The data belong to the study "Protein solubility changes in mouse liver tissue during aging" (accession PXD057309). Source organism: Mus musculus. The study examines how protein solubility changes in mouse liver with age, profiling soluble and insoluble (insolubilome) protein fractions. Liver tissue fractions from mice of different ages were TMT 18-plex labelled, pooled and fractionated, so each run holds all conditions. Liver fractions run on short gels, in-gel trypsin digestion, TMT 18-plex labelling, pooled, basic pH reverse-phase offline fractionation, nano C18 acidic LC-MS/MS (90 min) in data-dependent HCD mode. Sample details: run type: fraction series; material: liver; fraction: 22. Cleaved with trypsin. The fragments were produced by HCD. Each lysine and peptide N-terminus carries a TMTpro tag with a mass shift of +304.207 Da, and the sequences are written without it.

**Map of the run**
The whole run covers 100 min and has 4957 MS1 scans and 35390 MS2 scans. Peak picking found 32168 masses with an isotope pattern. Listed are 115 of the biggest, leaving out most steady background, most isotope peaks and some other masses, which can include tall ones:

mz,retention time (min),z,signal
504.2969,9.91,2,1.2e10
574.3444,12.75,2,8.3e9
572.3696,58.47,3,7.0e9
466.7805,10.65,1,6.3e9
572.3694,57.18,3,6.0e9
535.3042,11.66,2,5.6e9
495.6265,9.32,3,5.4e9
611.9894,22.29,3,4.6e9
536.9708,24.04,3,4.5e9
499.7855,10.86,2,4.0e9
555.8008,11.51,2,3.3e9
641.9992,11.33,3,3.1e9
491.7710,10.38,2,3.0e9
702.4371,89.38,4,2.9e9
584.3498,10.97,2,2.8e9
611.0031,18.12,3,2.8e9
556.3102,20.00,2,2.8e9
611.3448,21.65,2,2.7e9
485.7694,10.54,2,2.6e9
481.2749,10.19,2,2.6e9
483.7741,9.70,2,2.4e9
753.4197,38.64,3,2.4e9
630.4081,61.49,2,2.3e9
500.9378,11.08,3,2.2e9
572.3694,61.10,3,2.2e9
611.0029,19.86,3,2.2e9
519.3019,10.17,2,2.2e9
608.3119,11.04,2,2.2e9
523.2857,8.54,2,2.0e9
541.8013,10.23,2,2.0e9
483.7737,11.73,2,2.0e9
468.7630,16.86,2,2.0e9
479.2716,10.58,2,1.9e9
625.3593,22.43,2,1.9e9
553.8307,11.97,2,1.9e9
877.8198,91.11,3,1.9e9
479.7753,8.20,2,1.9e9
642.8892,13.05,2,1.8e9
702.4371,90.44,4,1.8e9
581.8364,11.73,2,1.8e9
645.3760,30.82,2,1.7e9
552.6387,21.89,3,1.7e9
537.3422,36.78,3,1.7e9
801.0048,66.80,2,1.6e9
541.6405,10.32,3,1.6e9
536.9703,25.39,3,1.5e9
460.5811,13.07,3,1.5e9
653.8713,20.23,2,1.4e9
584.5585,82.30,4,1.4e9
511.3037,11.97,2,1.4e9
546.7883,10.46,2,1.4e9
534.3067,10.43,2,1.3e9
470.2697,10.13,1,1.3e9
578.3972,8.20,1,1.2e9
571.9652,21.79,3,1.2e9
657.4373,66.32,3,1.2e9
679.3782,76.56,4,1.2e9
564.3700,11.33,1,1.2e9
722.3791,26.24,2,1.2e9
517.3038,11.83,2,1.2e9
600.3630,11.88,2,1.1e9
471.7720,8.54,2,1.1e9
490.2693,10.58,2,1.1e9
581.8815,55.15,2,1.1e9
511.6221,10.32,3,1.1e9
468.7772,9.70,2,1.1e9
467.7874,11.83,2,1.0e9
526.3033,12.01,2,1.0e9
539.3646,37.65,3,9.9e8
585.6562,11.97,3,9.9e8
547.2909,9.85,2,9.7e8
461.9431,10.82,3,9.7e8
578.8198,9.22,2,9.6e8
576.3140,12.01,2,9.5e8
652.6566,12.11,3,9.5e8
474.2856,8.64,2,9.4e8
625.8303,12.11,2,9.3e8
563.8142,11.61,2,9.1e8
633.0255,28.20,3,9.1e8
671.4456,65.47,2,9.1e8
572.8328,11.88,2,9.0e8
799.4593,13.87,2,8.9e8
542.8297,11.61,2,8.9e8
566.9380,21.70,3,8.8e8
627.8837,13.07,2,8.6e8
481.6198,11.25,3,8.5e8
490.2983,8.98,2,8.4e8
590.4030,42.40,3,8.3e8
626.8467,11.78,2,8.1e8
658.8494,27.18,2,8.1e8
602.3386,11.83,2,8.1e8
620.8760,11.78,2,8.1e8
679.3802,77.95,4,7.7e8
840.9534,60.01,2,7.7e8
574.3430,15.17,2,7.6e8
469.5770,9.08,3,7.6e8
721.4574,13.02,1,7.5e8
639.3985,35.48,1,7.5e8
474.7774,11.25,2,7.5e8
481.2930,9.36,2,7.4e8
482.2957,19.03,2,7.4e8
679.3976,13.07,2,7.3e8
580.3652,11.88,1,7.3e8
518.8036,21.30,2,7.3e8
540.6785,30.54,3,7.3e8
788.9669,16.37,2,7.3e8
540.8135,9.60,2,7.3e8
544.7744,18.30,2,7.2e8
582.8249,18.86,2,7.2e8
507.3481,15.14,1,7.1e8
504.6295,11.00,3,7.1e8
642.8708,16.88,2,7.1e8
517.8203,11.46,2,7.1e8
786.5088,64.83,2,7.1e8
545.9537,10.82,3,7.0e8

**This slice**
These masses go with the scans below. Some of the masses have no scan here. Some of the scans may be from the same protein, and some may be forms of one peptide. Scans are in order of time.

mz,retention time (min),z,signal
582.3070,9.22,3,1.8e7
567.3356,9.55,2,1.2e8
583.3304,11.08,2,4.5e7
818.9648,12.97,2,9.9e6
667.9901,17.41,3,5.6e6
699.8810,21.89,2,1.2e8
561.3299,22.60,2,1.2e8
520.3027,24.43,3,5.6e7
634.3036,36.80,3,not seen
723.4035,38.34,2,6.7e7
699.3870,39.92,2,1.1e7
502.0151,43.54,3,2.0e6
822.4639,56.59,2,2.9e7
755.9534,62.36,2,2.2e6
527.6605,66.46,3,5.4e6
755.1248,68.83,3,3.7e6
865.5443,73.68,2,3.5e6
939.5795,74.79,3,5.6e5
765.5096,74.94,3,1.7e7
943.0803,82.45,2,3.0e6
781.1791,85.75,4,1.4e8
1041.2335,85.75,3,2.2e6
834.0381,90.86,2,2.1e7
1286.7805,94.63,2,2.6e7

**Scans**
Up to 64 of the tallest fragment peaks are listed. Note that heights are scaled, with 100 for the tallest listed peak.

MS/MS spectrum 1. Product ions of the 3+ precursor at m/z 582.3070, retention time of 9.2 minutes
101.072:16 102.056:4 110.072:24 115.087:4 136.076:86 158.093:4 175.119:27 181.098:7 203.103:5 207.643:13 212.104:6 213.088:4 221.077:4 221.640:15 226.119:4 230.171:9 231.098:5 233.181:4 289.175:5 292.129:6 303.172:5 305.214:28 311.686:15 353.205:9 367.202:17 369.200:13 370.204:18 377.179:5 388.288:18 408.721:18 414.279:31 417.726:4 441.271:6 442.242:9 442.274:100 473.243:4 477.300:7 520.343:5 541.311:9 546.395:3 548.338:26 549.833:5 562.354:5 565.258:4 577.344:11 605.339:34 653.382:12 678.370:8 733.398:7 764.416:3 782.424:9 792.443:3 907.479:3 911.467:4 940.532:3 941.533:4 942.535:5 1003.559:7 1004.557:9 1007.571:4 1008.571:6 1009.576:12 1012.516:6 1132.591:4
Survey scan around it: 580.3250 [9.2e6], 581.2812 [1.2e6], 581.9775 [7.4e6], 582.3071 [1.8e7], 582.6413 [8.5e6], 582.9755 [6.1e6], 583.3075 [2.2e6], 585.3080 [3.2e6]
Putative peptide: HYQTEEKSD
Estimated probability: 0.99
Identified fragments: b1 = 442.274; imm. Y = 136.076; b2 = 605.339; a1 = 414.279; whole tag = 305.214; imm. H = 110.072; b4-H2O²⁺ = 408.721; b3²⁺ = 367.202; imm. Q = 101.072; b1²⁺ = 221.640; y3 = 653.382; a2 = 577.344; y4 = 782.424; b3 = 733.398; y6 = 1012.516; int. YQ = 292.129; int. KS = 520.343; int. EK = 562.354; int. TE = 231.098; b2²⁺ = 303.172; int. TE-CO = 203.103; y5 = 911.467; int. TE-H2O = 213.088; b4²⁺ = 417.726; b5-H2O²⁺ = 473.243; y2 = 221.077; imm. E = 102.056; y4-H2O = 764.416; int. TEEK = 792.443

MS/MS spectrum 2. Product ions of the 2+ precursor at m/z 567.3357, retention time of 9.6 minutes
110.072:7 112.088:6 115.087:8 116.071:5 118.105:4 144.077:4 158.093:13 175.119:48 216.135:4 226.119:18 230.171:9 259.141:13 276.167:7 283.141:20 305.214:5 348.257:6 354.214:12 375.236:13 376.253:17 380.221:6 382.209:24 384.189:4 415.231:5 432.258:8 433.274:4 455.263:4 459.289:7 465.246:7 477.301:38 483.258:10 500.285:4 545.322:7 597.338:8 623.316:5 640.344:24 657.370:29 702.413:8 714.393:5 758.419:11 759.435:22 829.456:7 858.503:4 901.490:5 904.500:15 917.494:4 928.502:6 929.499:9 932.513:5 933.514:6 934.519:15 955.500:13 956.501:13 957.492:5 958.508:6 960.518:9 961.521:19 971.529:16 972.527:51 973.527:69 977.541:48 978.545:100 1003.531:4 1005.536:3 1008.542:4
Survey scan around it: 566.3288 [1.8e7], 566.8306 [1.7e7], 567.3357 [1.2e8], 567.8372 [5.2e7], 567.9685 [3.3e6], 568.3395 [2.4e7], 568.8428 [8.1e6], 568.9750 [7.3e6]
Putative peptide: ATPQGVTR
Estimated probability: 0.99
Identified fragments: y1 = 175.119; b2 = 477.301; y6 = 657.370; y6-NH3 = 640.344; int. PQGV = 382.209; b5 = 759.435; int. PQG = 283.141; b1 = 376.253; y2-NH3 = 259.141; y3 = 375.236; y1-NH3 = 158.093; y7 = 758.419; int. PQGVT = 483.258; y4 = 432.258; b4 = 702.413; b2-H2O = 459.289; y2 = 276.167; imm. R-NH3 = 112.088; a1 = 348.257; whole tag = 305.214; y4-NH3 = 415.231; int. TPQG = 384.189; b6 = 858.503

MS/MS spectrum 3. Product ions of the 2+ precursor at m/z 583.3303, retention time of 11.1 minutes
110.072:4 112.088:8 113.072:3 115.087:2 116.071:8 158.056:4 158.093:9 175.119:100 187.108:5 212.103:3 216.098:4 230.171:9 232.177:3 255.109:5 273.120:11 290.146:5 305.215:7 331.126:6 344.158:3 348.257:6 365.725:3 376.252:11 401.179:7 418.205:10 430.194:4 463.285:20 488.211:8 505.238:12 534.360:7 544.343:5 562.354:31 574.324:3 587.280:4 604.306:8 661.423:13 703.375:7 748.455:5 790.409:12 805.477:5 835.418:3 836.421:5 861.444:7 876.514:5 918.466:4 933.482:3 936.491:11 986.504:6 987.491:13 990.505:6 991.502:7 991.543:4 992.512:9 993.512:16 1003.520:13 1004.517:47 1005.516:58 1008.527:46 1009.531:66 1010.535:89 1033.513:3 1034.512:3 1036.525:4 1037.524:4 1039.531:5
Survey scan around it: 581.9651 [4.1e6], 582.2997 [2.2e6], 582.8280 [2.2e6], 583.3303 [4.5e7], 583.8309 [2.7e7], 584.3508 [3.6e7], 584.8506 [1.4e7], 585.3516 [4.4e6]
Putative peptide: ASVVSGADR
Estimated probability: 0.99
Identified fragments: y1 = 175.119; b3 = 562.354; b2 = 463.285; b4 = 661.423; y5 = 505.238; y8 = 790.409; b1 = 376.252; y2-NH3 = 273.120; y4 = 418.205; y1-NH3 = 158.093; y6 = 604.306; y5-NH3 = 488.211; imm. R-NH3 = 112.088; a3 = 534.360; y7 = 703.375; y4-NH3 = 401.179; whole tag = 305.215; int. SGAD = 331.126; a1 = 348.257; b5 = 748.455; b7 = 876.514; b3-H2O = 544.343; y2 = 290.146; b6 = 805.477; y6-NH3 = 587.280; int. SGA = 216.098; b8 = 991.543; p-H2O²⁺ = 574.324; y3-NH3 = 344.158

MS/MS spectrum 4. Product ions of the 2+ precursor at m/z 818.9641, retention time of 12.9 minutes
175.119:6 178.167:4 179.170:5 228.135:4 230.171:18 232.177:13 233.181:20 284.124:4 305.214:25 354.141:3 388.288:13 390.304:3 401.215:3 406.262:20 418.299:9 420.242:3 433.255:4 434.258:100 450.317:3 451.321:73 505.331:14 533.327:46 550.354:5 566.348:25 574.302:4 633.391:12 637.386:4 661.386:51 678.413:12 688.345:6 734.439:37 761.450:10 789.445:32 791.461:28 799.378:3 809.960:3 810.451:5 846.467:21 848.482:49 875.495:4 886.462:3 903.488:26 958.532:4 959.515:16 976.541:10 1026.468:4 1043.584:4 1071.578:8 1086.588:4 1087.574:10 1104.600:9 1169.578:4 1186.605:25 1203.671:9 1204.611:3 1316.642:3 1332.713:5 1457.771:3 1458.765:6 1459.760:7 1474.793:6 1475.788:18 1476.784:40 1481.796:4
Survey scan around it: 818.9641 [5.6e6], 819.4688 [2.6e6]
Putative peptide: EVQQGGPADK
Estimated probability: 0.99
Identified fragments: b1 = 434.258; y1 = 451.321; b3 = 661.386; y6 = 848.482; b2 = 533.327; y4 = 734.439; b4 = 789.445; y5 = 791.461; b6 = 903.488; whole tag = 305.214; y2 = 566.348; b9 = 1186.605; b5 = 846.467; a1 = 406.262; y7-NH3 = 959.515; a2 = 505.331; a3 = 633.391; y8-NH3 = 1087.574; a4 = 761.450; y7 = 976.541; y9 = 1203.671; y8 = 1104.600; b8 = 1071.578; p-NH3²⁺ = 810.451; y7-H2O = 958.532; int. PAD = 284.124; y8-H2O = 1086.588; y3 = 637.386; int. VQ = 228.135; b9-NH3 = 1169.578; a6 = 875.495; a8 = 1043.584; p-H2O²⁺ = 809.960; b6-NH3 = 886.462

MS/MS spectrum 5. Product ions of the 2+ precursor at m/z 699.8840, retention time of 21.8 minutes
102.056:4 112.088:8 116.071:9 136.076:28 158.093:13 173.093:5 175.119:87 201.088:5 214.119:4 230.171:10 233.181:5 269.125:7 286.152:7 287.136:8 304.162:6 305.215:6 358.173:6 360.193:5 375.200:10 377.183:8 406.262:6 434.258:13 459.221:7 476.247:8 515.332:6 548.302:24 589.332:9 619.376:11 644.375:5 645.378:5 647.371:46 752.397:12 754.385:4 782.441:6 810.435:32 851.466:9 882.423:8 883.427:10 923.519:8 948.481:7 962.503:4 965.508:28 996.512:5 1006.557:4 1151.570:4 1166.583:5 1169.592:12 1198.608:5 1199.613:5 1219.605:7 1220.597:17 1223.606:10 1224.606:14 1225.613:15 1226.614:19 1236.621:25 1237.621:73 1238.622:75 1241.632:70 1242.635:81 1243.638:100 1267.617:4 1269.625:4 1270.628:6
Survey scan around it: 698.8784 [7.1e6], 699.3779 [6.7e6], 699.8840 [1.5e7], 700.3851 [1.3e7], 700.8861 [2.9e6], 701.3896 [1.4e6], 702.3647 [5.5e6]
Putative peptide: ENVYLTAER
Estimated probability: 0.99
Identified fragments: y1 = 175.119; b3 = 647.371; b4 = 810.435; imm. Y = 136.076; y8 = 965.508; b2 = 548.302; y1-NH3 = 158.093; b1 = 434.258; y6 = 752.397; a3 = 619.376; y3 = 375.200; y7 = 851.466; y5 = 589.332; y4 = 476.247; b5 = 923.519; int. NVY = 377.183; imm. R-NH3 = 112.088; y2-NH3 = 287.136; y8-NH3 = 948.481; y2-H2O = 286.152; y4-NH3 = 459.221; y3-NH3 = 358.173; whole tag = 305.215; a1 = 406.262; y2 = 304.162; a4 = 782.441; b6-H2O = 1006.557; imm. E = 102.056

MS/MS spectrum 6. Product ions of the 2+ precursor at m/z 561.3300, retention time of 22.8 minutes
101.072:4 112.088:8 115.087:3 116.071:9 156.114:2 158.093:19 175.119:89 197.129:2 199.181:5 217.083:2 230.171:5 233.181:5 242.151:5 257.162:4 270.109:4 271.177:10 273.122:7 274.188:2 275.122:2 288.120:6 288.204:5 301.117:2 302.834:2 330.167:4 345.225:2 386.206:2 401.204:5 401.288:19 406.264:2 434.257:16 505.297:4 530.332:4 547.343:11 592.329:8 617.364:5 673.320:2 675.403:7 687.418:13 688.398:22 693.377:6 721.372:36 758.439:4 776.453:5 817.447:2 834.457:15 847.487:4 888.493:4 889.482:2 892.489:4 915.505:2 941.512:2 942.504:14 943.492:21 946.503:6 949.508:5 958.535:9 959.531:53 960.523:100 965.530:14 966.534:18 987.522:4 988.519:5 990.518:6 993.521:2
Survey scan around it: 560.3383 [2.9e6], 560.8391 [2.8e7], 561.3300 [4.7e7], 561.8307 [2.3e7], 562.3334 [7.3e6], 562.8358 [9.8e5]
Putative peptide: EASELLR
Estimated probability: 0.99
Identified fragments: y1 = 175.119; b4 = 721.372; y6 = 688.398; y3 = 401.288; y1-NH3 = 158.093; b1 = 434.257; b5 = 834.457; y2-NH3 = 271.177; b3 = 592.329; imm. R-NH3 = 112.088; int. ASE = 288.120; a4 = 693.377; int. ASEL = 401.204; y2 = 288.204; y5 = 617.364; b2 = 505.297; int. ASE-H2O = 270.109; y4 = 530.332; int. SEL = 330.167; a1 = 406.264

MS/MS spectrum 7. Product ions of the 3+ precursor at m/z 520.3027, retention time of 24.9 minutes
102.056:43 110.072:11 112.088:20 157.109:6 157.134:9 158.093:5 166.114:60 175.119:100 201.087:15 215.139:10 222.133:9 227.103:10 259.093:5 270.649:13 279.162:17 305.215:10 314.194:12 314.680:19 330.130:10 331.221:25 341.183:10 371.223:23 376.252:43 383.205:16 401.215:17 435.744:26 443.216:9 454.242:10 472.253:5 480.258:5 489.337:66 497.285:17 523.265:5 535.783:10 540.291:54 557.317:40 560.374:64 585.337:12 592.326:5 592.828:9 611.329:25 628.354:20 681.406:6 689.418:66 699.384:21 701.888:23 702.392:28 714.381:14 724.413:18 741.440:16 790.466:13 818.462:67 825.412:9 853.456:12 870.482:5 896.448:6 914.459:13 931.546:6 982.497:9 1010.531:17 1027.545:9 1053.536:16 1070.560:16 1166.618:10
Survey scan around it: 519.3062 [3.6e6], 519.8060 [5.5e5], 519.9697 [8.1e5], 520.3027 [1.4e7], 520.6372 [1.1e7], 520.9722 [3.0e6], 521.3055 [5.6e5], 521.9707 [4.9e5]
Putative peptide: unknown

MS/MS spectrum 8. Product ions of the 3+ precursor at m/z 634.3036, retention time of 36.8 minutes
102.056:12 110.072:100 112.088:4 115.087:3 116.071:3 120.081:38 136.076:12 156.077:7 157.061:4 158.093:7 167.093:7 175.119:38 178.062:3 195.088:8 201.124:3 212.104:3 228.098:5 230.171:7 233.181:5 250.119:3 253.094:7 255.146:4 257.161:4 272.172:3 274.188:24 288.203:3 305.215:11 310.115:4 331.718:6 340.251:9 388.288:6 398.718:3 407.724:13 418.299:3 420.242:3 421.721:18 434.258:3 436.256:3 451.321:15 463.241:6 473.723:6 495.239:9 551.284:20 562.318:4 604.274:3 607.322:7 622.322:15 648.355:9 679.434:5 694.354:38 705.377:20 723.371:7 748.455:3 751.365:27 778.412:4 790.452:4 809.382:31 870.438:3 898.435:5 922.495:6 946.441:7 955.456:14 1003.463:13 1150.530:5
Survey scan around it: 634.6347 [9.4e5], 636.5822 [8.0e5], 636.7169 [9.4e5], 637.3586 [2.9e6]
Putative peptide: MDAEFGHDSGFEVR
Estimated probability: 0.99
Identified fragments: imm. H = 110.072; imm. F = 120.081; y6 = 694.354; y1 = 175.119; y7 = 809.382; b4 = 751.365; y2 = 274.188; b2 = 551.284; b3 = 622.322; b6 = 955.456; y9 = 1003.463; imm. E = 102.056; whole tag = 305.215; int. GH = 195.088; int. HD = 253.094; y1-NH3 = 158.093; y8 = 946.441; int. GH-CO = 167.093; y5 = 607.322; a4 = 723.371; y8²⁺ = 473.723; b5 = 898.435; y10 = 1150.530; imm. R-NH3 = 112.088; int. GHD = 310.115; y2-NH3 = 257.161; b1 = 436.256; a5 = 870.438; b8²⁺ = 604.274

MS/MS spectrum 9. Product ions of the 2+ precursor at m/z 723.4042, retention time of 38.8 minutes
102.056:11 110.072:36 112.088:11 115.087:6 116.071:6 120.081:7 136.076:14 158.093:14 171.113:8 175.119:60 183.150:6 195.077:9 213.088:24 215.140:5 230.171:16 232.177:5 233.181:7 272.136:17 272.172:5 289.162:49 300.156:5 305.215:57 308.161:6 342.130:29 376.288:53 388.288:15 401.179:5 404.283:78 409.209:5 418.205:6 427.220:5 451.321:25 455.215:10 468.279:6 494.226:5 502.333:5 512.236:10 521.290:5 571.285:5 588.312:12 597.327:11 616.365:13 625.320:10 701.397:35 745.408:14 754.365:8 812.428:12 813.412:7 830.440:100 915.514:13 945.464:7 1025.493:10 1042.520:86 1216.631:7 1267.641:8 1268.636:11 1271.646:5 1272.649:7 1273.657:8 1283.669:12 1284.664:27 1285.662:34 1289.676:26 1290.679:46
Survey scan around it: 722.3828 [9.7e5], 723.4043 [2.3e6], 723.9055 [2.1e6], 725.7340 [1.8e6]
Putative peptide: VPDELGLENR
Estimated probability: 0.99
Identified fragments: y7 = 830.440; y9 = 1042.520; b1 = 404.283; y1 = 175.119; whole tag = 305.215; a1 = 376.288; y2 = 289.162; y6 = 701.397; int. PDE = 342.130; int. PD = 213.088; y2-NH3 = 272.136; y1-NH3 = 158.093; b4 = 745.408; b3 = 616.365; b6 = 915.514; y7-H2O = 812.428; y5 = 588.312; imm. R-NH3 = 112.088; imm. E = 102.056; int. PDEL = 455.215; y9-NH3 = 1025.493; int. PDELG = 512.236; int. PDELGL = 625.320; int. LG = 171.113; y7-NH3 = 813.412; y8 = 945.464; y3 = 418.205; y3-NH3 = 401.179; y5-NH3 = 571.285; int. ELG = 300.156

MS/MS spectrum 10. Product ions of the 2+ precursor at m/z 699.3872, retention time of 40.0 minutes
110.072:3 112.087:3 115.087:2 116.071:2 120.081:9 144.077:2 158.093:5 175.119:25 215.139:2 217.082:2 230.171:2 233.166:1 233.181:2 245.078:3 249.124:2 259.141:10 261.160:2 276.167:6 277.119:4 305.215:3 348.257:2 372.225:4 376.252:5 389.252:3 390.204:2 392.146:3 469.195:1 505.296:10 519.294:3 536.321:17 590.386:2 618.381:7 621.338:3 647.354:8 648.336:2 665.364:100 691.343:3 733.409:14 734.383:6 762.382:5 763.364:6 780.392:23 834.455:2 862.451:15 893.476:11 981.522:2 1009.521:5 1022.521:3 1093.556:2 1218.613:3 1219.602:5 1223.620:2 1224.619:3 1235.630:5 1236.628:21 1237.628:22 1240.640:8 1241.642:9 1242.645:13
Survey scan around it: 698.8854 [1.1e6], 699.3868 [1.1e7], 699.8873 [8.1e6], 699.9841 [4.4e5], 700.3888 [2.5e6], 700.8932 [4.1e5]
Putative peptide: EASM(+15.99)RNLTR
Estimated probability: 0.40
Other candidates: anything else - 0.60
Identified fragments: y1 = 175.119; b2 = 505.296; y2-NH3 = 259.141; y2 = 276.167; y1-NH3 = 158.093; y3-NH3 = 372.225; whole tag = 305.215; y3 = 389.252; imm. R-NH3 = 112.087

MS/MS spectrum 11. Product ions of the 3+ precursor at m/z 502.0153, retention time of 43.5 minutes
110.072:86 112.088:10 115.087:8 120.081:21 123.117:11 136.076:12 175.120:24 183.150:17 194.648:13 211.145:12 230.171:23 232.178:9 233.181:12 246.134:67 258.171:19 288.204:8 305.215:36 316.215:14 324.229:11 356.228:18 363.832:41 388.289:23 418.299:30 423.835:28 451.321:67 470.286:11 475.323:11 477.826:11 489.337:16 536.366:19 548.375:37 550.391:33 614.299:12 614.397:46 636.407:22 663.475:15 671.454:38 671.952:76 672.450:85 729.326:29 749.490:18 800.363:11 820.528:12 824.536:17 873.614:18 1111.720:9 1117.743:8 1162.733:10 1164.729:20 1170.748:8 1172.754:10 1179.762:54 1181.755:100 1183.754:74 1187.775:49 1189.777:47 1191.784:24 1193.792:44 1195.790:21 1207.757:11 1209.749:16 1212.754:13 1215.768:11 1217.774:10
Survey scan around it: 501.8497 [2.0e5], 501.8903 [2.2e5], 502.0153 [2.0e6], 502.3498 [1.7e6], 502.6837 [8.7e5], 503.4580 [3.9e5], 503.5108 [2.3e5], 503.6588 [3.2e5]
Putative peptide: LGRPLLVK
Estimated probability: 0.99
Identified fragments: y1 = 451.321; b3-NH3 = 614.397; whole tag = 305.215; y2 = 550.391; b1 = 418.299; y5 = 873.614; b4-NH3²⁺ = 356.228; b5-NH3 = 824.536; y3 = 663.475; b3²⁺ = 316.215; b6²⁺ = 477.826; b2 = 475.323; imm. R-NH3 = 112.088

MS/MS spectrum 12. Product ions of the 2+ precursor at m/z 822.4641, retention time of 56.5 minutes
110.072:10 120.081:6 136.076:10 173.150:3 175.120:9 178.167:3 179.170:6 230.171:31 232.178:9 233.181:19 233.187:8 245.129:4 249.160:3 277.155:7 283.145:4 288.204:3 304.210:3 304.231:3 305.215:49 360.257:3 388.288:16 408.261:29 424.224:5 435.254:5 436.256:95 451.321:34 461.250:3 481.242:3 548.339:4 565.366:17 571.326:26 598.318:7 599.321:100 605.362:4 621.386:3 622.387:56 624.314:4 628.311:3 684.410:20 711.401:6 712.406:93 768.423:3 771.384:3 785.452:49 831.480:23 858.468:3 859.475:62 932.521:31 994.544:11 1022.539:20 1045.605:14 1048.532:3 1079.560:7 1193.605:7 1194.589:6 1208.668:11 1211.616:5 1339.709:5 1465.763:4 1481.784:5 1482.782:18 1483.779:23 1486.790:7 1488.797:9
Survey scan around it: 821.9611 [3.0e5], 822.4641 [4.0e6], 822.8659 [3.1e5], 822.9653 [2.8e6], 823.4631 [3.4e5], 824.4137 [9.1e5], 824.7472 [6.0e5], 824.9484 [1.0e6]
Putative peptide: MYLFYGNK
Estimated probability: 0.99
Identified fragments: b2 = 599.321; b1 = 436.256; b3 = 712.406; b4 = 859.475; y3 = 622.387; whole tag = 305.215; y4 = 785.452; y1 = 451.321; y5 = 932.521; a1 = 408.261; a2 = 571.326; a4 = 831.480; a3 = 684.410; b5 = 1022.539; y2 = 565.366; y6 = 1045.605; y7 = 1208.668; a5 = 994.544; imm. Y = 136.076; int. YL = 277.155; b7 = 1193.605; b6 = 1079.560; imm. F = 120.081; int. YLF = 424.224; y2-NH3 = 548.339; y3-NH3 = 605.362; int. YL-CO = 249.160; y4-NH3 = 768.423

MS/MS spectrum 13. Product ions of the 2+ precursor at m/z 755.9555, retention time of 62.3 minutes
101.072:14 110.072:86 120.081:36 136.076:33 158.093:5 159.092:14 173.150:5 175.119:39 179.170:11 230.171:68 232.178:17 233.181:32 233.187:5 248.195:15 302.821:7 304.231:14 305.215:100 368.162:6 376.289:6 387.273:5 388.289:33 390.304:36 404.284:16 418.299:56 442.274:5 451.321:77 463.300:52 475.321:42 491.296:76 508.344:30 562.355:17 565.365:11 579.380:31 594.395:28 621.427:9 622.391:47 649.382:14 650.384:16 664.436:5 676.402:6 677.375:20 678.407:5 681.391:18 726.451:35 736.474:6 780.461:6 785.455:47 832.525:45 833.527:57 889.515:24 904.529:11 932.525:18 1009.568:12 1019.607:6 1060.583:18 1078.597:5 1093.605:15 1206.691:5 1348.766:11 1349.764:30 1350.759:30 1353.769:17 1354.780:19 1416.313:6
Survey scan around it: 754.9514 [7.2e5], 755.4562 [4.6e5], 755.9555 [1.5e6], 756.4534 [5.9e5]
Putative peptide: LGFYFQK
Estimated probability: 0.99
Identified fragments: whole tag = 305.215; y1 = 451.321; b1 = 418.299; b4 = 785.455; b3 = 622.391; b2 = 475.321; imm. F = 120.081; a1 = 390.304; y3 = 726.451; imm. Y = 136.076; y2 = 579.380; a3 = 594.395; y4 = 889.515; b6 = 1060.583; b5 = 932.525; y2-NH3 = 562.355; y6 = 1093.605; imm. Q = 101.072; a5 = 904.529; int. GFY = 368.162

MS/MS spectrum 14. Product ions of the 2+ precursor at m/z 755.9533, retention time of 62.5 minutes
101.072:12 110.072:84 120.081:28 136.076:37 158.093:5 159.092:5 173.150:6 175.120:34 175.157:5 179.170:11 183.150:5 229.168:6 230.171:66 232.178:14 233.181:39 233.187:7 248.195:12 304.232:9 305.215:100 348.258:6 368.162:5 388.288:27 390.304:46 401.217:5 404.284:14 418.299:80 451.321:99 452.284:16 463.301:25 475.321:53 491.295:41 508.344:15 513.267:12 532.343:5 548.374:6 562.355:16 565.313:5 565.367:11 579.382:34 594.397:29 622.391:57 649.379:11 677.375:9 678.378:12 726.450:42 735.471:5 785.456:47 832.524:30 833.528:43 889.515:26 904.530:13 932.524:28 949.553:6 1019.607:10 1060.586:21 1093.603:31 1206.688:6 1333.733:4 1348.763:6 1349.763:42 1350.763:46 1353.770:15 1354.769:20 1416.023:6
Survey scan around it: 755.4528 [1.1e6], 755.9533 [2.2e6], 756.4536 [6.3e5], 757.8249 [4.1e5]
The same precursor as scan 13 and at about the same time. The peaks in common include scan 13's b4, b5, b6, y1, y2, y3, y4 and y6.
Putative peptide: LGFYFQK
Estimated probability: 0.99
Identified fragments: whole tag = 305.215; y1 = 451.321; b1 = 418.299; b3 = 622.391; b2 = 475.321; b4 = 785.456; a1 = 390.304; y3 = 726.450; imm. Y = 136.076; y2 = 579.382; y6 = 1093.603; a3 = 594.397; imm. F = 120.081; b5 = 932.524; y4 = 889.515; b6 = 1060.586; y2-NH3 = 562.355; a5 = 904.530; imm. Q = 101.072; int. GFY = 368.162

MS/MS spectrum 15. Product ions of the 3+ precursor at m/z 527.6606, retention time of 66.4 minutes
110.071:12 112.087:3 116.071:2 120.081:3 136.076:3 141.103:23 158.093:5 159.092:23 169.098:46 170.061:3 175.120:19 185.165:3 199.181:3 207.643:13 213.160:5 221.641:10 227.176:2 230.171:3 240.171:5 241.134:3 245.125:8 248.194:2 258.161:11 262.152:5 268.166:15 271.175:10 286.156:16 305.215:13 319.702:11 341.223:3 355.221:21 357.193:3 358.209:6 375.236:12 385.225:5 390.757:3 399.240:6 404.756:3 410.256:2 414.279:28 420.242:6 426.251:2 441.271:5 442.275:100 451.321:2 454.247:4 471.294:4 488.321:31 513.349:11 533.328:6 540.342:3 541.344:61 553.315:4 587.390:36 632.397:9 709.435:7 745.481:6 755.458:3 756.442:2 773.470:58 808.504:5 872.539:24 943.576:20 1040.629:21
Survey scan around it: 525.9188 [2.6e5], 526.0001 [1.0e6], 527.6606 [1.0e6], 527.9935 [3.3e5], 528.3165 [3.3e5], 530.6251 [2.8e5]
Putative peptide: HVPAVWVLLSR
Estimated probability: 0.99
Identified fragments: b1 = 442.275; b2 = 541.344; y6 = 773.470; int. PA = 169.098; y5 = 587.390; y4 = 488.321; a1 = 414.279; y7 = 872.539; int. PA-CO = 141.103; imm. W = 159.092; y9 = 1040.629; b4²⁺ = 355.221; y8 = 943.576; y1 = 175.120; int. VW = 286.156; int. VPA = 268.166; whole tag = 305.215; imm. H = 110.071; y3 = 375.236; a2 = 513.349; int. VW-CO = 258.161; b3²⁺ = 319.702; b1²⁺ = 221.641; b2²⁺ = 271.175; y2-NH3 = 245.125; b4 = 709.435; y3-NH3 = 358.209; int. WVL = 399.240; y2 = 262.152; int. VWV = 385.225; b5 = 808.504; int. VL = 213.160; y1-NH3 = 158.093; int. PAVW = 454.247; y4-NH3 = 471.294; int. PAVWV = 553.315; b5²⁺ = 404.756; int. AVW = 357.193; int. VL-CO = 185.165; imm. R-NH3 = 112.087; y6-H2O = 755.458; int. LL-CO = 199.181; int. LL = 227.176; y6-NH3 = 756.442

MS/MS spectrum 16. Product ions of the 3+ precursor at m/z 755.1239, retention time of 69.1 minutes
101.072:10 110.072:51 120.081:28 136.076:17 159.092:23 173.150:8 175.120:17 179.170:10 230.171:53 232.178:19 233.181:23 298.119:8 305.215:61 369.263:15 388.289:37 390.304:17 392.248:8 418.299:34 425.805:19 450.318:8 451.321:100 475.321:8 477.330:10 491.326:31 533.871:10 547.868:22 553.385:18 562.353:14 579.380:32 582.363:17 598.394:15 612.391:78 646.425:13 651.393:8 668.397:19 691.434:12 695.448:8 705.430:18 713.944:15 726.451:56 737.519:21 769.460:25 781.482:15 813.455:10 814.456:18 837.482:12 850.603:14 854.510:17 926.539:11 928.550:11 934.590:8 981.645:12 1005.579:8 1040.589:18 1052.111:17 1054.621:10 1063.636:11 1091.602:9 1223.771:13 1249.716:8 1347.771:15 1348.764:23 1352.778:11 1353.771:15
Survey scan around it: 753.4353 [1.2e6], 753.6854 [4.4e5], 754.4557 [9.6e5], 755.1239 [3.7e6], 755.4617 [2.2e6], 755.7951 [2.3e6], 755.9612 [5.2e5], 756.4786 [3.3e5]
Putative peptide: KLMLEWQFQK
Estimated probability: 0.99
Identified fragments: y1 = 451.321; b5²⁺ = 612.391; whole tag = 305.215; y3 = 726.451; y2 = 579.380; b3²⁺ = 491.326; imm. F = 120.081; b7²⁺ = 769.460; imm. W = 159.092; b4²⁺ = 547.868; b1 = 737.519; b2²⁺ = 425.805; b6²⁺ = 705.430; y5 = 1040.589; y4 = 854.510; b1²⁺ = 369.263; y2-NH3 = 562.353; b2 = 850.603; b5 = 1223.771; b3 = 981.645; y4-NH3 = 837.482; imm. Q = 101.072
Apparently also in the isolation window: SIYLFMK [z=2] - y2 = 582.363; b3 = 668.397; b4 = 781.482; b5 = 928.550; y5 = 1005.579

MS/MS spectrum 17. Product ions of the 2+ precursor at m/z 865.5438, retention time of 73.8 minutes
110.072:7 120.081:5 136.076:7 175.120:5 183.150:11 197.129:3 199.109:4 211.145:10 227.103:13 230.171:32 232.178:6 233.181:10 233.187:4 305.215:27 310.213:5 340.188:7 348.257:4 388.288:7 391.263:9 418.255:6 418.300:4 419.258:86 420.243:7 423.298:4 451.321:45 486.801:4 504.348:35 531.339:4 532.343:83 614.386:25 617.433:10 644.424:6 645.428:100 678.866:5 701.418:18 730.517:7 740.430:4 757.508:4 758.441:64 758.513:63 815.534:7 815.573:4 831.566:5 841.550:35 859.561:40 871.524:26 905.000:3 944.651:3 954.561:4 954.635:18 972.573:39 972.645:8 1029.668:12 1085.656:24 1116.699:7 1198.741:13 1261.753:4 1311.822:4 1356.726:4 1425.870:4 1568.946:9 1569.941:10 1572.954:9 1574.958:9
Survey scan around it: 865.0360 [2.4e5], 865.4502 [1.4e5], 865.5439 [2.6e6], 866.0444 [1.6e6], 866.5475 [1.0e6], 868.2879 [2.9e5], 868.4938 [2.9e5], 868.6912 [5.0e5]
Putative peptide: NILLTIGSYK
Estimated probability: 0.99
Identified fragments: b3 = 645.428; b1 = 419.258; b2 = 532.343; y4 = 758.441; b4 = 758.513; y1 = 451.321; b5 = 859.561; y6 = 972.573; a2 = 504.348; b5-H2O = 841.550; whole tag = 305.215; y5 = 871.524; y2 = 614.386; y7 = 1085.656; b6-H2O = 954.635; y3 = 701.418; y8 = 1198.741; b7 = 1029.668; a3 = 617.433; a1 = 391.263; b6 = 972.645; a4 = 730.517; imm. Y = 136.076; b8 = 1116.699; a5 = 831.566; b9-H2O = 1261.753; y6-H2O = 954.561; y9 = 1311.822; y4-H2O = 740.430; a6 = 944.651

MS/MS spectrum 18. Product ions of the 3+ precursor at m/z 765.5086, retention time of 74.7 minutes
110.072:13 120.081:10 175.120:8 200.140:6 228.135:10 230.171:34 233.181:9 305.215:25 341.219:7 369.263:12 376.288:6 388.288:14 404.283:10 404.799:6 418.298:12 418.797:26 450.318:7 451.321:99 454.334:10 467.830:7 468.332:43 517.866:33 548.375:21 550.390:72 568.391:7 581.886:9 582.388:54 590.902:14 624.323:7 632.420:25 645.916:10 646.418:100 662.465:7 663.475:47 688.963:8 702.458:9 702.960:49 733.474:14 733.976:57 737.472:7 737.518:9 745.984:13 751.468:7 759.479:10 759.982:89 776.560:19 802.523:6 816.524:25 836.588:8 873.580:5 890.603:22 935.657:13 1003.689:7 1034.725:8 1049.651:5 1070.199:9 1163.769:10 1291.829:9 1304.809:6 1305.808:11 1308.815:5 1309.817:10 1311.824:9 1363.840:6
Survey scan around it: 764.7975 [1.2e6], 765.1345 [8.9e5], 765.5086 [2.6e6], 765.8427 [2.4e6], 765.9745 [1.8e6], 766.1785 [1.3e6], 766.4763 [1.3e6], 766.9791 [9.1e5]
Putative peptide: KVVVEQLNLLVK
Estimated probability: 0.99
Identified fragments: b6²⁺ = 646.418; y1 = 451.321; b8²⁺ = 759.982; y2 = 550.390; b5²⁺ = 582.388; b7²⁺ = 702.960; y3 = 663.475; b3²⁺ = 468.332; b4²⁺ = 517.866; b2²⁺ = 418.797; whole tag = 305.215; b9²⁺ = 816.524; y5 = 890.603; y4 = 776.560; b3 = 935.657; b1²⁺ = 369.263; int. LN = 228.135; b5 = 1163.769; b6 = 1291.829; b1 = 737.518; b2 = 836.588; b4 = 1034.725; y6 = 1003.689; int. LNL = 341.219; b8-NH3²⁺ = 751.468; int. LN-CO = 200.140; y5-NH3 = 873.580

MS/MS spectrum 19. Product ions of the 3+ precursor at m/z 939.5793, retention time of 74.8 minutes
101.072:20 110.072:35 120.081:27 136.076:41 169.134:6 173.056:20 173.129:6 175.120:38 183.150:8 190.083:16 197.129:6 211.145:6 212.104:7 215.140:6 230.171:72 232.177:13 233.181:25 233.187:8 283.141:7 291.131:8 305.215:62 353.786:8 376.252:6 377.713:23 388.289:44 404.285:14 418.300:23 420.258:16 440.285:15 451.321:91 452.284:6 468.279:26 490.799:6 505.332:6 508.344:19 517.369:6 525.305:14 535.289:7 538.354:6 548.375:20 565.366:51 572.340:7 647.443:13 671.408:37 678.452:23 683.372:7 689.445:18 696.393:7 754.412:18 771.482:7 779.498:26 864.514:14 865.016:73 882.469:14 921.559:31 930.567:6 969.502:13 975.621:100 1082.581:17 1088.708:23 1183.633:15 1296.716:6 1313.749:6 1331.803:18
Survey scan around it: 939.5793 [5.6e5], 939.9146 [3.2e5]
Putative peptide: YGGTAQSLTLKLPVTINK
Estimated probability: 0.99
Identified fragments: y6 = 975.621; y1 = 451.321; b11²⁺ = 865.016; whole tag = 305.215; y2 = 565.366; imm. Y = 136.076; b12²⁺ = 921.559; b1 = 468.279; y4 = 779.498; y3 = 678.452; y7 = 1088.708; imm. Q = 101.072; b5 = 754.412; b8 = 1082.581; a1 = 440.285; b9 = 1183.633; b2 = 525.305; b6 = 882.469; int. TLK = 647.443; b7 = 969.502; int. LP-CO = 183.150; b4 = 683.372; int. LP = 211.145; b10 = 1296.716; int. PV-CO = 169.134; int. LT = 215.140; int. PV = 197.129

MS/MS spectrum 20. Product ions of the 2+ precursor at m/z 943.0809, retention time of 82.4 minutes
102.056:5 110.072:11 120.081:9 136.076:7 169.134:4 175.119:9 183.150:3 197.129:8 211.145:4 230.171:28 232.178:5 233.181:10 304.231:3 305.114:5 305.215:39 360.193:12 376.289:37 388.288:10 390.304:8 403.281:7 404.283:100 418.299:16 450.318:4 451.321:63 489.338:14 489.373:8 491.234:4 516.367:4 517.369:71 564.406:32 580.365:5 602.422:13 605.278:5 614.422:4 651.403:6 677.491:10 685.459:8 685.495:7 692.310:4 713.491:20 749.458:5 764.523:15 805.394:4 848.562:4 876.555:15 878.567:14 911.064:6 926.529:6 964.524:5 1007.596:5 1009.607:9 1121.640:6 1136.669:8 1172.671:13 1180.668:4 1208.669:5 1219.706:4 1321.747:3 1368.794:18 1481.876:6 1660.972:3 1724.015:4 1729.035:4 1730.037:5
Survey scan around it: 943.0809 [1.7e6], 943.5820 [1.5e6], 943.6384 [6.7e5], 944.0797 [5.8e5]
Putative peptide: VLPVYMNSLLK
Estimated probability: 0.99
Identified fragments: b1 = 404.283; b2 = 517.369; y1 = 451.321; whole tag = 305.215; a1 = 376.289; y2 = 564.406; b4 = 713.491; y9 = 1368.794; y4 = 764.523; b5 = 876.555; y5 = 878.567; y7 = 1172.671; int. PVY = 360.193; y3 = 677.491; y6 = 1009.607; a2 = 489.373; int. PV = 197.129; a4 = 685.495; imm. Y = 136.076; b7 = 1121.640; y10 = 1481.876; b8 = 1208.669; b6 = 1007.596; int. PVYMN = 605.278; int. PV-CO = 169.134; int. PVYMNS = 692.310; a5 = 848.562; int. PVYM = 491.234; b3 = 614.422; int. LP = 211.145; int. LP-CO = 183.150; b9 = 1321.747

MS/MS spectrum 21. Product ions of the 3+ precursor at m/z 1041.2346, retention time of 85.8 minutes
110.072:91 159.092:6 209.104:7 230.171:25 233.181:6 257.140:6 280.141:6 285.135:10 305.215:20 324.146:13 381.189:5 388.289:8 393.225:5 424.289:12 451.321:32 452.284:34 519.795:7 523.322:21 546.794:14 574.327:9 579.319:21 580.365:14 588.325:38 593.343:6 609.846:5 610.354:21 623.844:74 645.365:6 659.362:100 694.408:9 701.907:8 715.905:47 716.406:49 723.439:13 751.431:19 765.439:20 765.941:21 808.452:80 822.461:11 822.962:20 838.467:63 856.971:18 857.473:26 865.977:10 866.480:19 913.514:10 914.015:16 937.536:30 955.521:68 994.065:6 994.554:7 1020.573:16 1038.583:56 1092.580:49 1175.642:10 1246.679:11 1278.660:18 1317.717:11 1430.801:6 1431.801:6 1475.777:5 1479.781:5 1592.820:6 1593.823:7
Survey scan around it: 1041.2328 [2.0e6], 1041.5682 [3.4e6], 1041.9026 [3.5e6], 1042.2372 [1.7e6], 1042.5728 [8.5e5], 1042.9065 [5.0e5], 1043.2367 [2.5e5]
Putative peptide: FASLDVTHAALVNSLWHFGGNEK
Estimated probability: 0.99
Identified fragments: b10²⁺ = 659.362; imm. H = 110.072; y5 = 808.452; b9²⁺ = 623.844; y6 = 955.521; b5 = 838.467; b7 = 1038.583; b11²⁺ iso1 = 716.406; y7 = 1092.580; b11²⁺ = 715.905; b8²⁺ = 588.325; b1 = 452.284; y1 = 451.321; b6 = 937.536; b14-H2O²⁺ iso1 = 857.473; b8-H2O²⁺ = 579.319; b2 = 523.322; b3 = 610.354; b12²⁺ iso1 = 765.941; b12²⁺ = 765.439; whole tag = 305.215; b13²⁺ iso1 = 822.962; b14²⁺ iso1 = 866.480; y4 = 751.431; y8 = 1278.660; b14-H2O²⁺ = 856.971; b7-H2O = 1020.573; b15-H2O²⁺ iso1 = 914.015; y7²⁺ = 546.794; y2 = 580.365; b4 = 723.439; int. WH = 324.146; a1 = 424.289; b13²⁺ = 822.461; b10 = 1317.717; b9 = 1246.679; b15-H2O²⁺ = 913.514; b8 = 1175.642; b14²⁺ = 865.977; int. HF = 285.135; y3 = 694.408; y11 iso1 = 1593.823; int. HA = 209.104; imm. W = 159.092; b11 iso1 = 1431.801; y11 = 1592.820; int. HAA = 280.141; b11 = 1430.801; int. HF-CO = 257.140; int. HAAL = 393.225; int. THAA = 381.189

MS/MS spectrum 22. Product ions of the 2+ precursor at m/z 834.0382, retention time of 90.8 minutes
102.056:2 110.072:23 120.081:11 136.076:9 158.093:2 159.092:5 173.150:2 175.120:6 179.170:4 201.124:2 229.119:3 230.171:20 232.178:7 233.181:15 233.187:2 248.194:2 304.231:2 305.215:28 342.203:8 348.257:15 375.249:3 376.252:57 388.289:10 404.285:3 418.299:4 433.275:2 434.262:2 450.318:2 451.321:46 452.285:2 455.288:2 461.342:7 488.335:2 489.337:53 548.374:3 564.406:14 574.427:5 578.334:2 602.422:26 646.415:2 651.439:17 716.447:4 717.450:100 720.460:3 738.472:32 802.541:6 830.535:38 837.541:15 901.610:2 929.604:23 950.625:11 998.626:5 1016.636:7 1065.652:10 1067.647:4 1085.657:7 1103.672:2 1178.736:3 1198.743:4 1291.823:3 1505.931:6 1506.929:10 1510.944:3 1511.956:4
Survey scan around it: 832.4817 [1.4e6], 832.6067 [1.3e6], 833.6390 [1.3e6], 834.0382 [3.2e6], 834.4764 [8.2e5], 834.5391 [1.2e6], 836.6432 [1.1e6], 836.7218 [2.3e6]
Putative peptide: ALIDIVSSLK
Estimated probability: 0.99
Identified fragments: b4 = 717.450; b1 = 376.252; b2 = 489.337; y1 = 451.321; b5 = 830.535; y4 = 738.472; whole tag = 305.215; b3 = 602.422; b6 = 929.604; y3 = 651.439; a1 = 348.257; y5 = 837.541; y2 = 564.406; y6 = 950.625; y7 = 1065.652; int. LID = 342.203; a2 = 461.342; b7 = 1016.636; b8-H2O = 1085.657; a5 = 802.541; a3 = 574.427; b7-H2O = 998.626; b9-H2O = 1198.743; int. ID = 229.119; y8 = 1178.736; y9 = 1291.823; y4-H2O = 720.460; a6 = 901.610; int. LIDI = 455.288; int. SL = 201.124; b8 = 1103.672; y9²⁺ = 646.415

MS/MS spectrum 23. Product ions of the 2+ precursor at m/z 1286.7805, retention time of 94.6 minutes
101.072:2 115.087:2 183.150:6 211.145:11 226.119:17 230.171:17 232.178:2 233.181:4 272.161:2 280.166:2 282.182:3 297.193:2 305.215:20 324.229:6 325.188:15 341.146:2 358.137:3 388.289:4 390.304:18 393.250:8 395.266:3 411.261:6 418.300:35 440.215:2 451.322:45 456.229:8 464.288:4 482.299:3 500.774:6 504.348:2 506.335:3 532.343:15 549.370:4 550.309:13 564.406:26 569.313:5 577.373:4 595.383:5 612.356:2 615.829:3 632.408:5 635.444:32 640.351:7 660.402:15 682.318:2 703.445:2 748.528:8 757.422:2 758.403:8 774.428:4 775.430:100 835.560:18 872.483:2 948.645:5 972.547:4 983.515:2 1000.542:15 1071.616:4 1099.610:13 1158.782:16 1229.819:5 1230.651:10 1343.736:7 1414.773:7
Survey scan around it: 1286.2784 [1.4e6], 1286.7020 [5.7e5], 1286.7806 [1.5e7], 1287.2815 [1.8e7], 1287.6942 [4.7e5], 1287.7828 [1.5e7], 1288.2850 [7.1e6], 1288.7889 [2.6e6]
Putative peptide: INQDPQVMLAPLISIALK
Estimated probability: 0.99
Identified fragments: b4 = 775.430; y1 = 451.322; b1 = 418.300; y3 = 635.444; y2 = 564.406; whole tag = 305.215; a1 = 390.304; y5 = 835.560; int. PQ = 226.119; y8 = 1158.782; b2 = 532.343; b3 = 660.402; int. PQV = 325.188; b6 = 1000.542; b7 = 1099.610; int. PL = 211.145; b8 = 1230.651; y4 = 748.528; int. PQVM = 456.229; b4-NH3 = 758.403; int. PQVMLA = 640.351; b9 = 1343.736; b10 = 1414.773; int. PLI = 324.229; int. PL-CO = 183.150; int. PLIS = 411.261; y6 = 948.645; int. PLISIA = 595.383; int. PQVML = 569.313; a3 = 632.408; y9 = 1229.819; a7 = 1071.616; a6 = 972.547; int. LAP = 282.182; int. NQD = 358.137; int. LAPL = 395.266; int. DPQV = 440.215; a2 = 504.348; int. QDP = 341.146; b4-H2O = 757.422; int. SIA = 272.161; b5 = 872.483; b6-NH3 = 983.515; imm. Q = 101.072

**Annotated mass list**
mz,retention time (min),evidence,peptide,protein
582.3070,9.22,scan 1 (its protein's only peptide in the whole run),HYQTEEKSD,Gtf2f2 (rests on one peptide)
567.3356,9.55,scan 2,ATPQGVTR,Larp4
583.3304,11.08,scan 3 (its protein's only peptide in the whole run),ASVVSGADR,Sepsecs (rests on one peptide)
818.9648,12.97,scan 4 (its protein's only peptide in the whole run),EVQQGGPADK,Pdzk1 (rests on one peptide)
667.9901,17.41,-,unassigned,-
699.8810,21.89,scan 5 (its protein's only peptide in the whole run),ENVYLTAER,Rdh10 (rests on one peptide)
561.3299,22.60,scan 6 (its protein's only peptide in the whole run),EASELLR,Myo1c (rests on one peptide)
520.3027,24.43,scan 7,unassigned,-
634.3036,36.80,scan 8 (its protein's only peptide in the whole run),MDAEFGHDSGFEVR,App (rests on one peptide)
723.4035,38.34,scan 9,VPDELGLENR,Larp4
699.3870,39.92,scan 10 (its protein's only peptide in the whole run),EASM(+15.99)RNLTR (only a guess),"Dscaml1, if the peptide is right (rests on one peptide)"
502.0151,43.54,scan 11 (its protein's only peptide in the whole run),LGRPLLVK,Sema4c (rests on one peptide)
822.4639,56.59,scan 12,MYLFYGNK,Ap2a1
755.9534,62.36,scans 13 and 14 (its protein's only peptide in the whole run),LGFYFQK,Itih2 (rests on one peptide)
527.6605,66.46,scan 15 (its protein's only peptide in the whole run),HVPAVWVLLSR,Rpp25l (rests on one peptide)
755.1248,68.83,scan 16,KLMLEWQFQK,Afdn
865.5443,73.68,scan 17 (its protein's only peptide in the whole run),NILLTIGSYK,Cad (rests on one peptide)
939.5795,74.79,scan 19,YGGTAQSLTLKLPVTINK,Ap2a1
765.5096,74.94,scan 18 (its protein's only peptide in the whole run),KVVVEQLNLLVK,Mpi (rests on one peptide)
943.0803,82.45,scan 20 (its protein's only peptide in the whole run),VLPVYMNSLLK,Sec24d (rests on one peptide)
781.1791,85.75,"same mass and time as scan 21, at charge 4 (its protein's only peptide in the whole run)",FASLDVTHAALVNSLWHFGGNEK,Keg1 (rests on one peptide)
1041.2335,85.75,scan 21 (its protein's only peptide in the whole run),FASLDVTHAALVNSLWHFGGNEK,Keg1 (rests on one peptide)
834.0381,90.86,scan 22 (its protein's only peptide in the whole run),ALIDIVSSLK,Fads2 (rests on one peptide)
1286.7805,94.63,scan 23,INQDPQVMLAPLISIALK,Pgm1

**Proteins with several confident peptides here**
- Scans 2 and 9: 2 peptides of La-related protein 4 (Larp4, Q8BWW4). These scans cover residues 489-498 and 698-705 of its 719 residues.
- Scans 12 and 19: 2 peptides of AP-2 complex subunit alpha-1 (Ap2a1, P17426). These scans cover residues 776-783 and 846-863 of its 977 residues.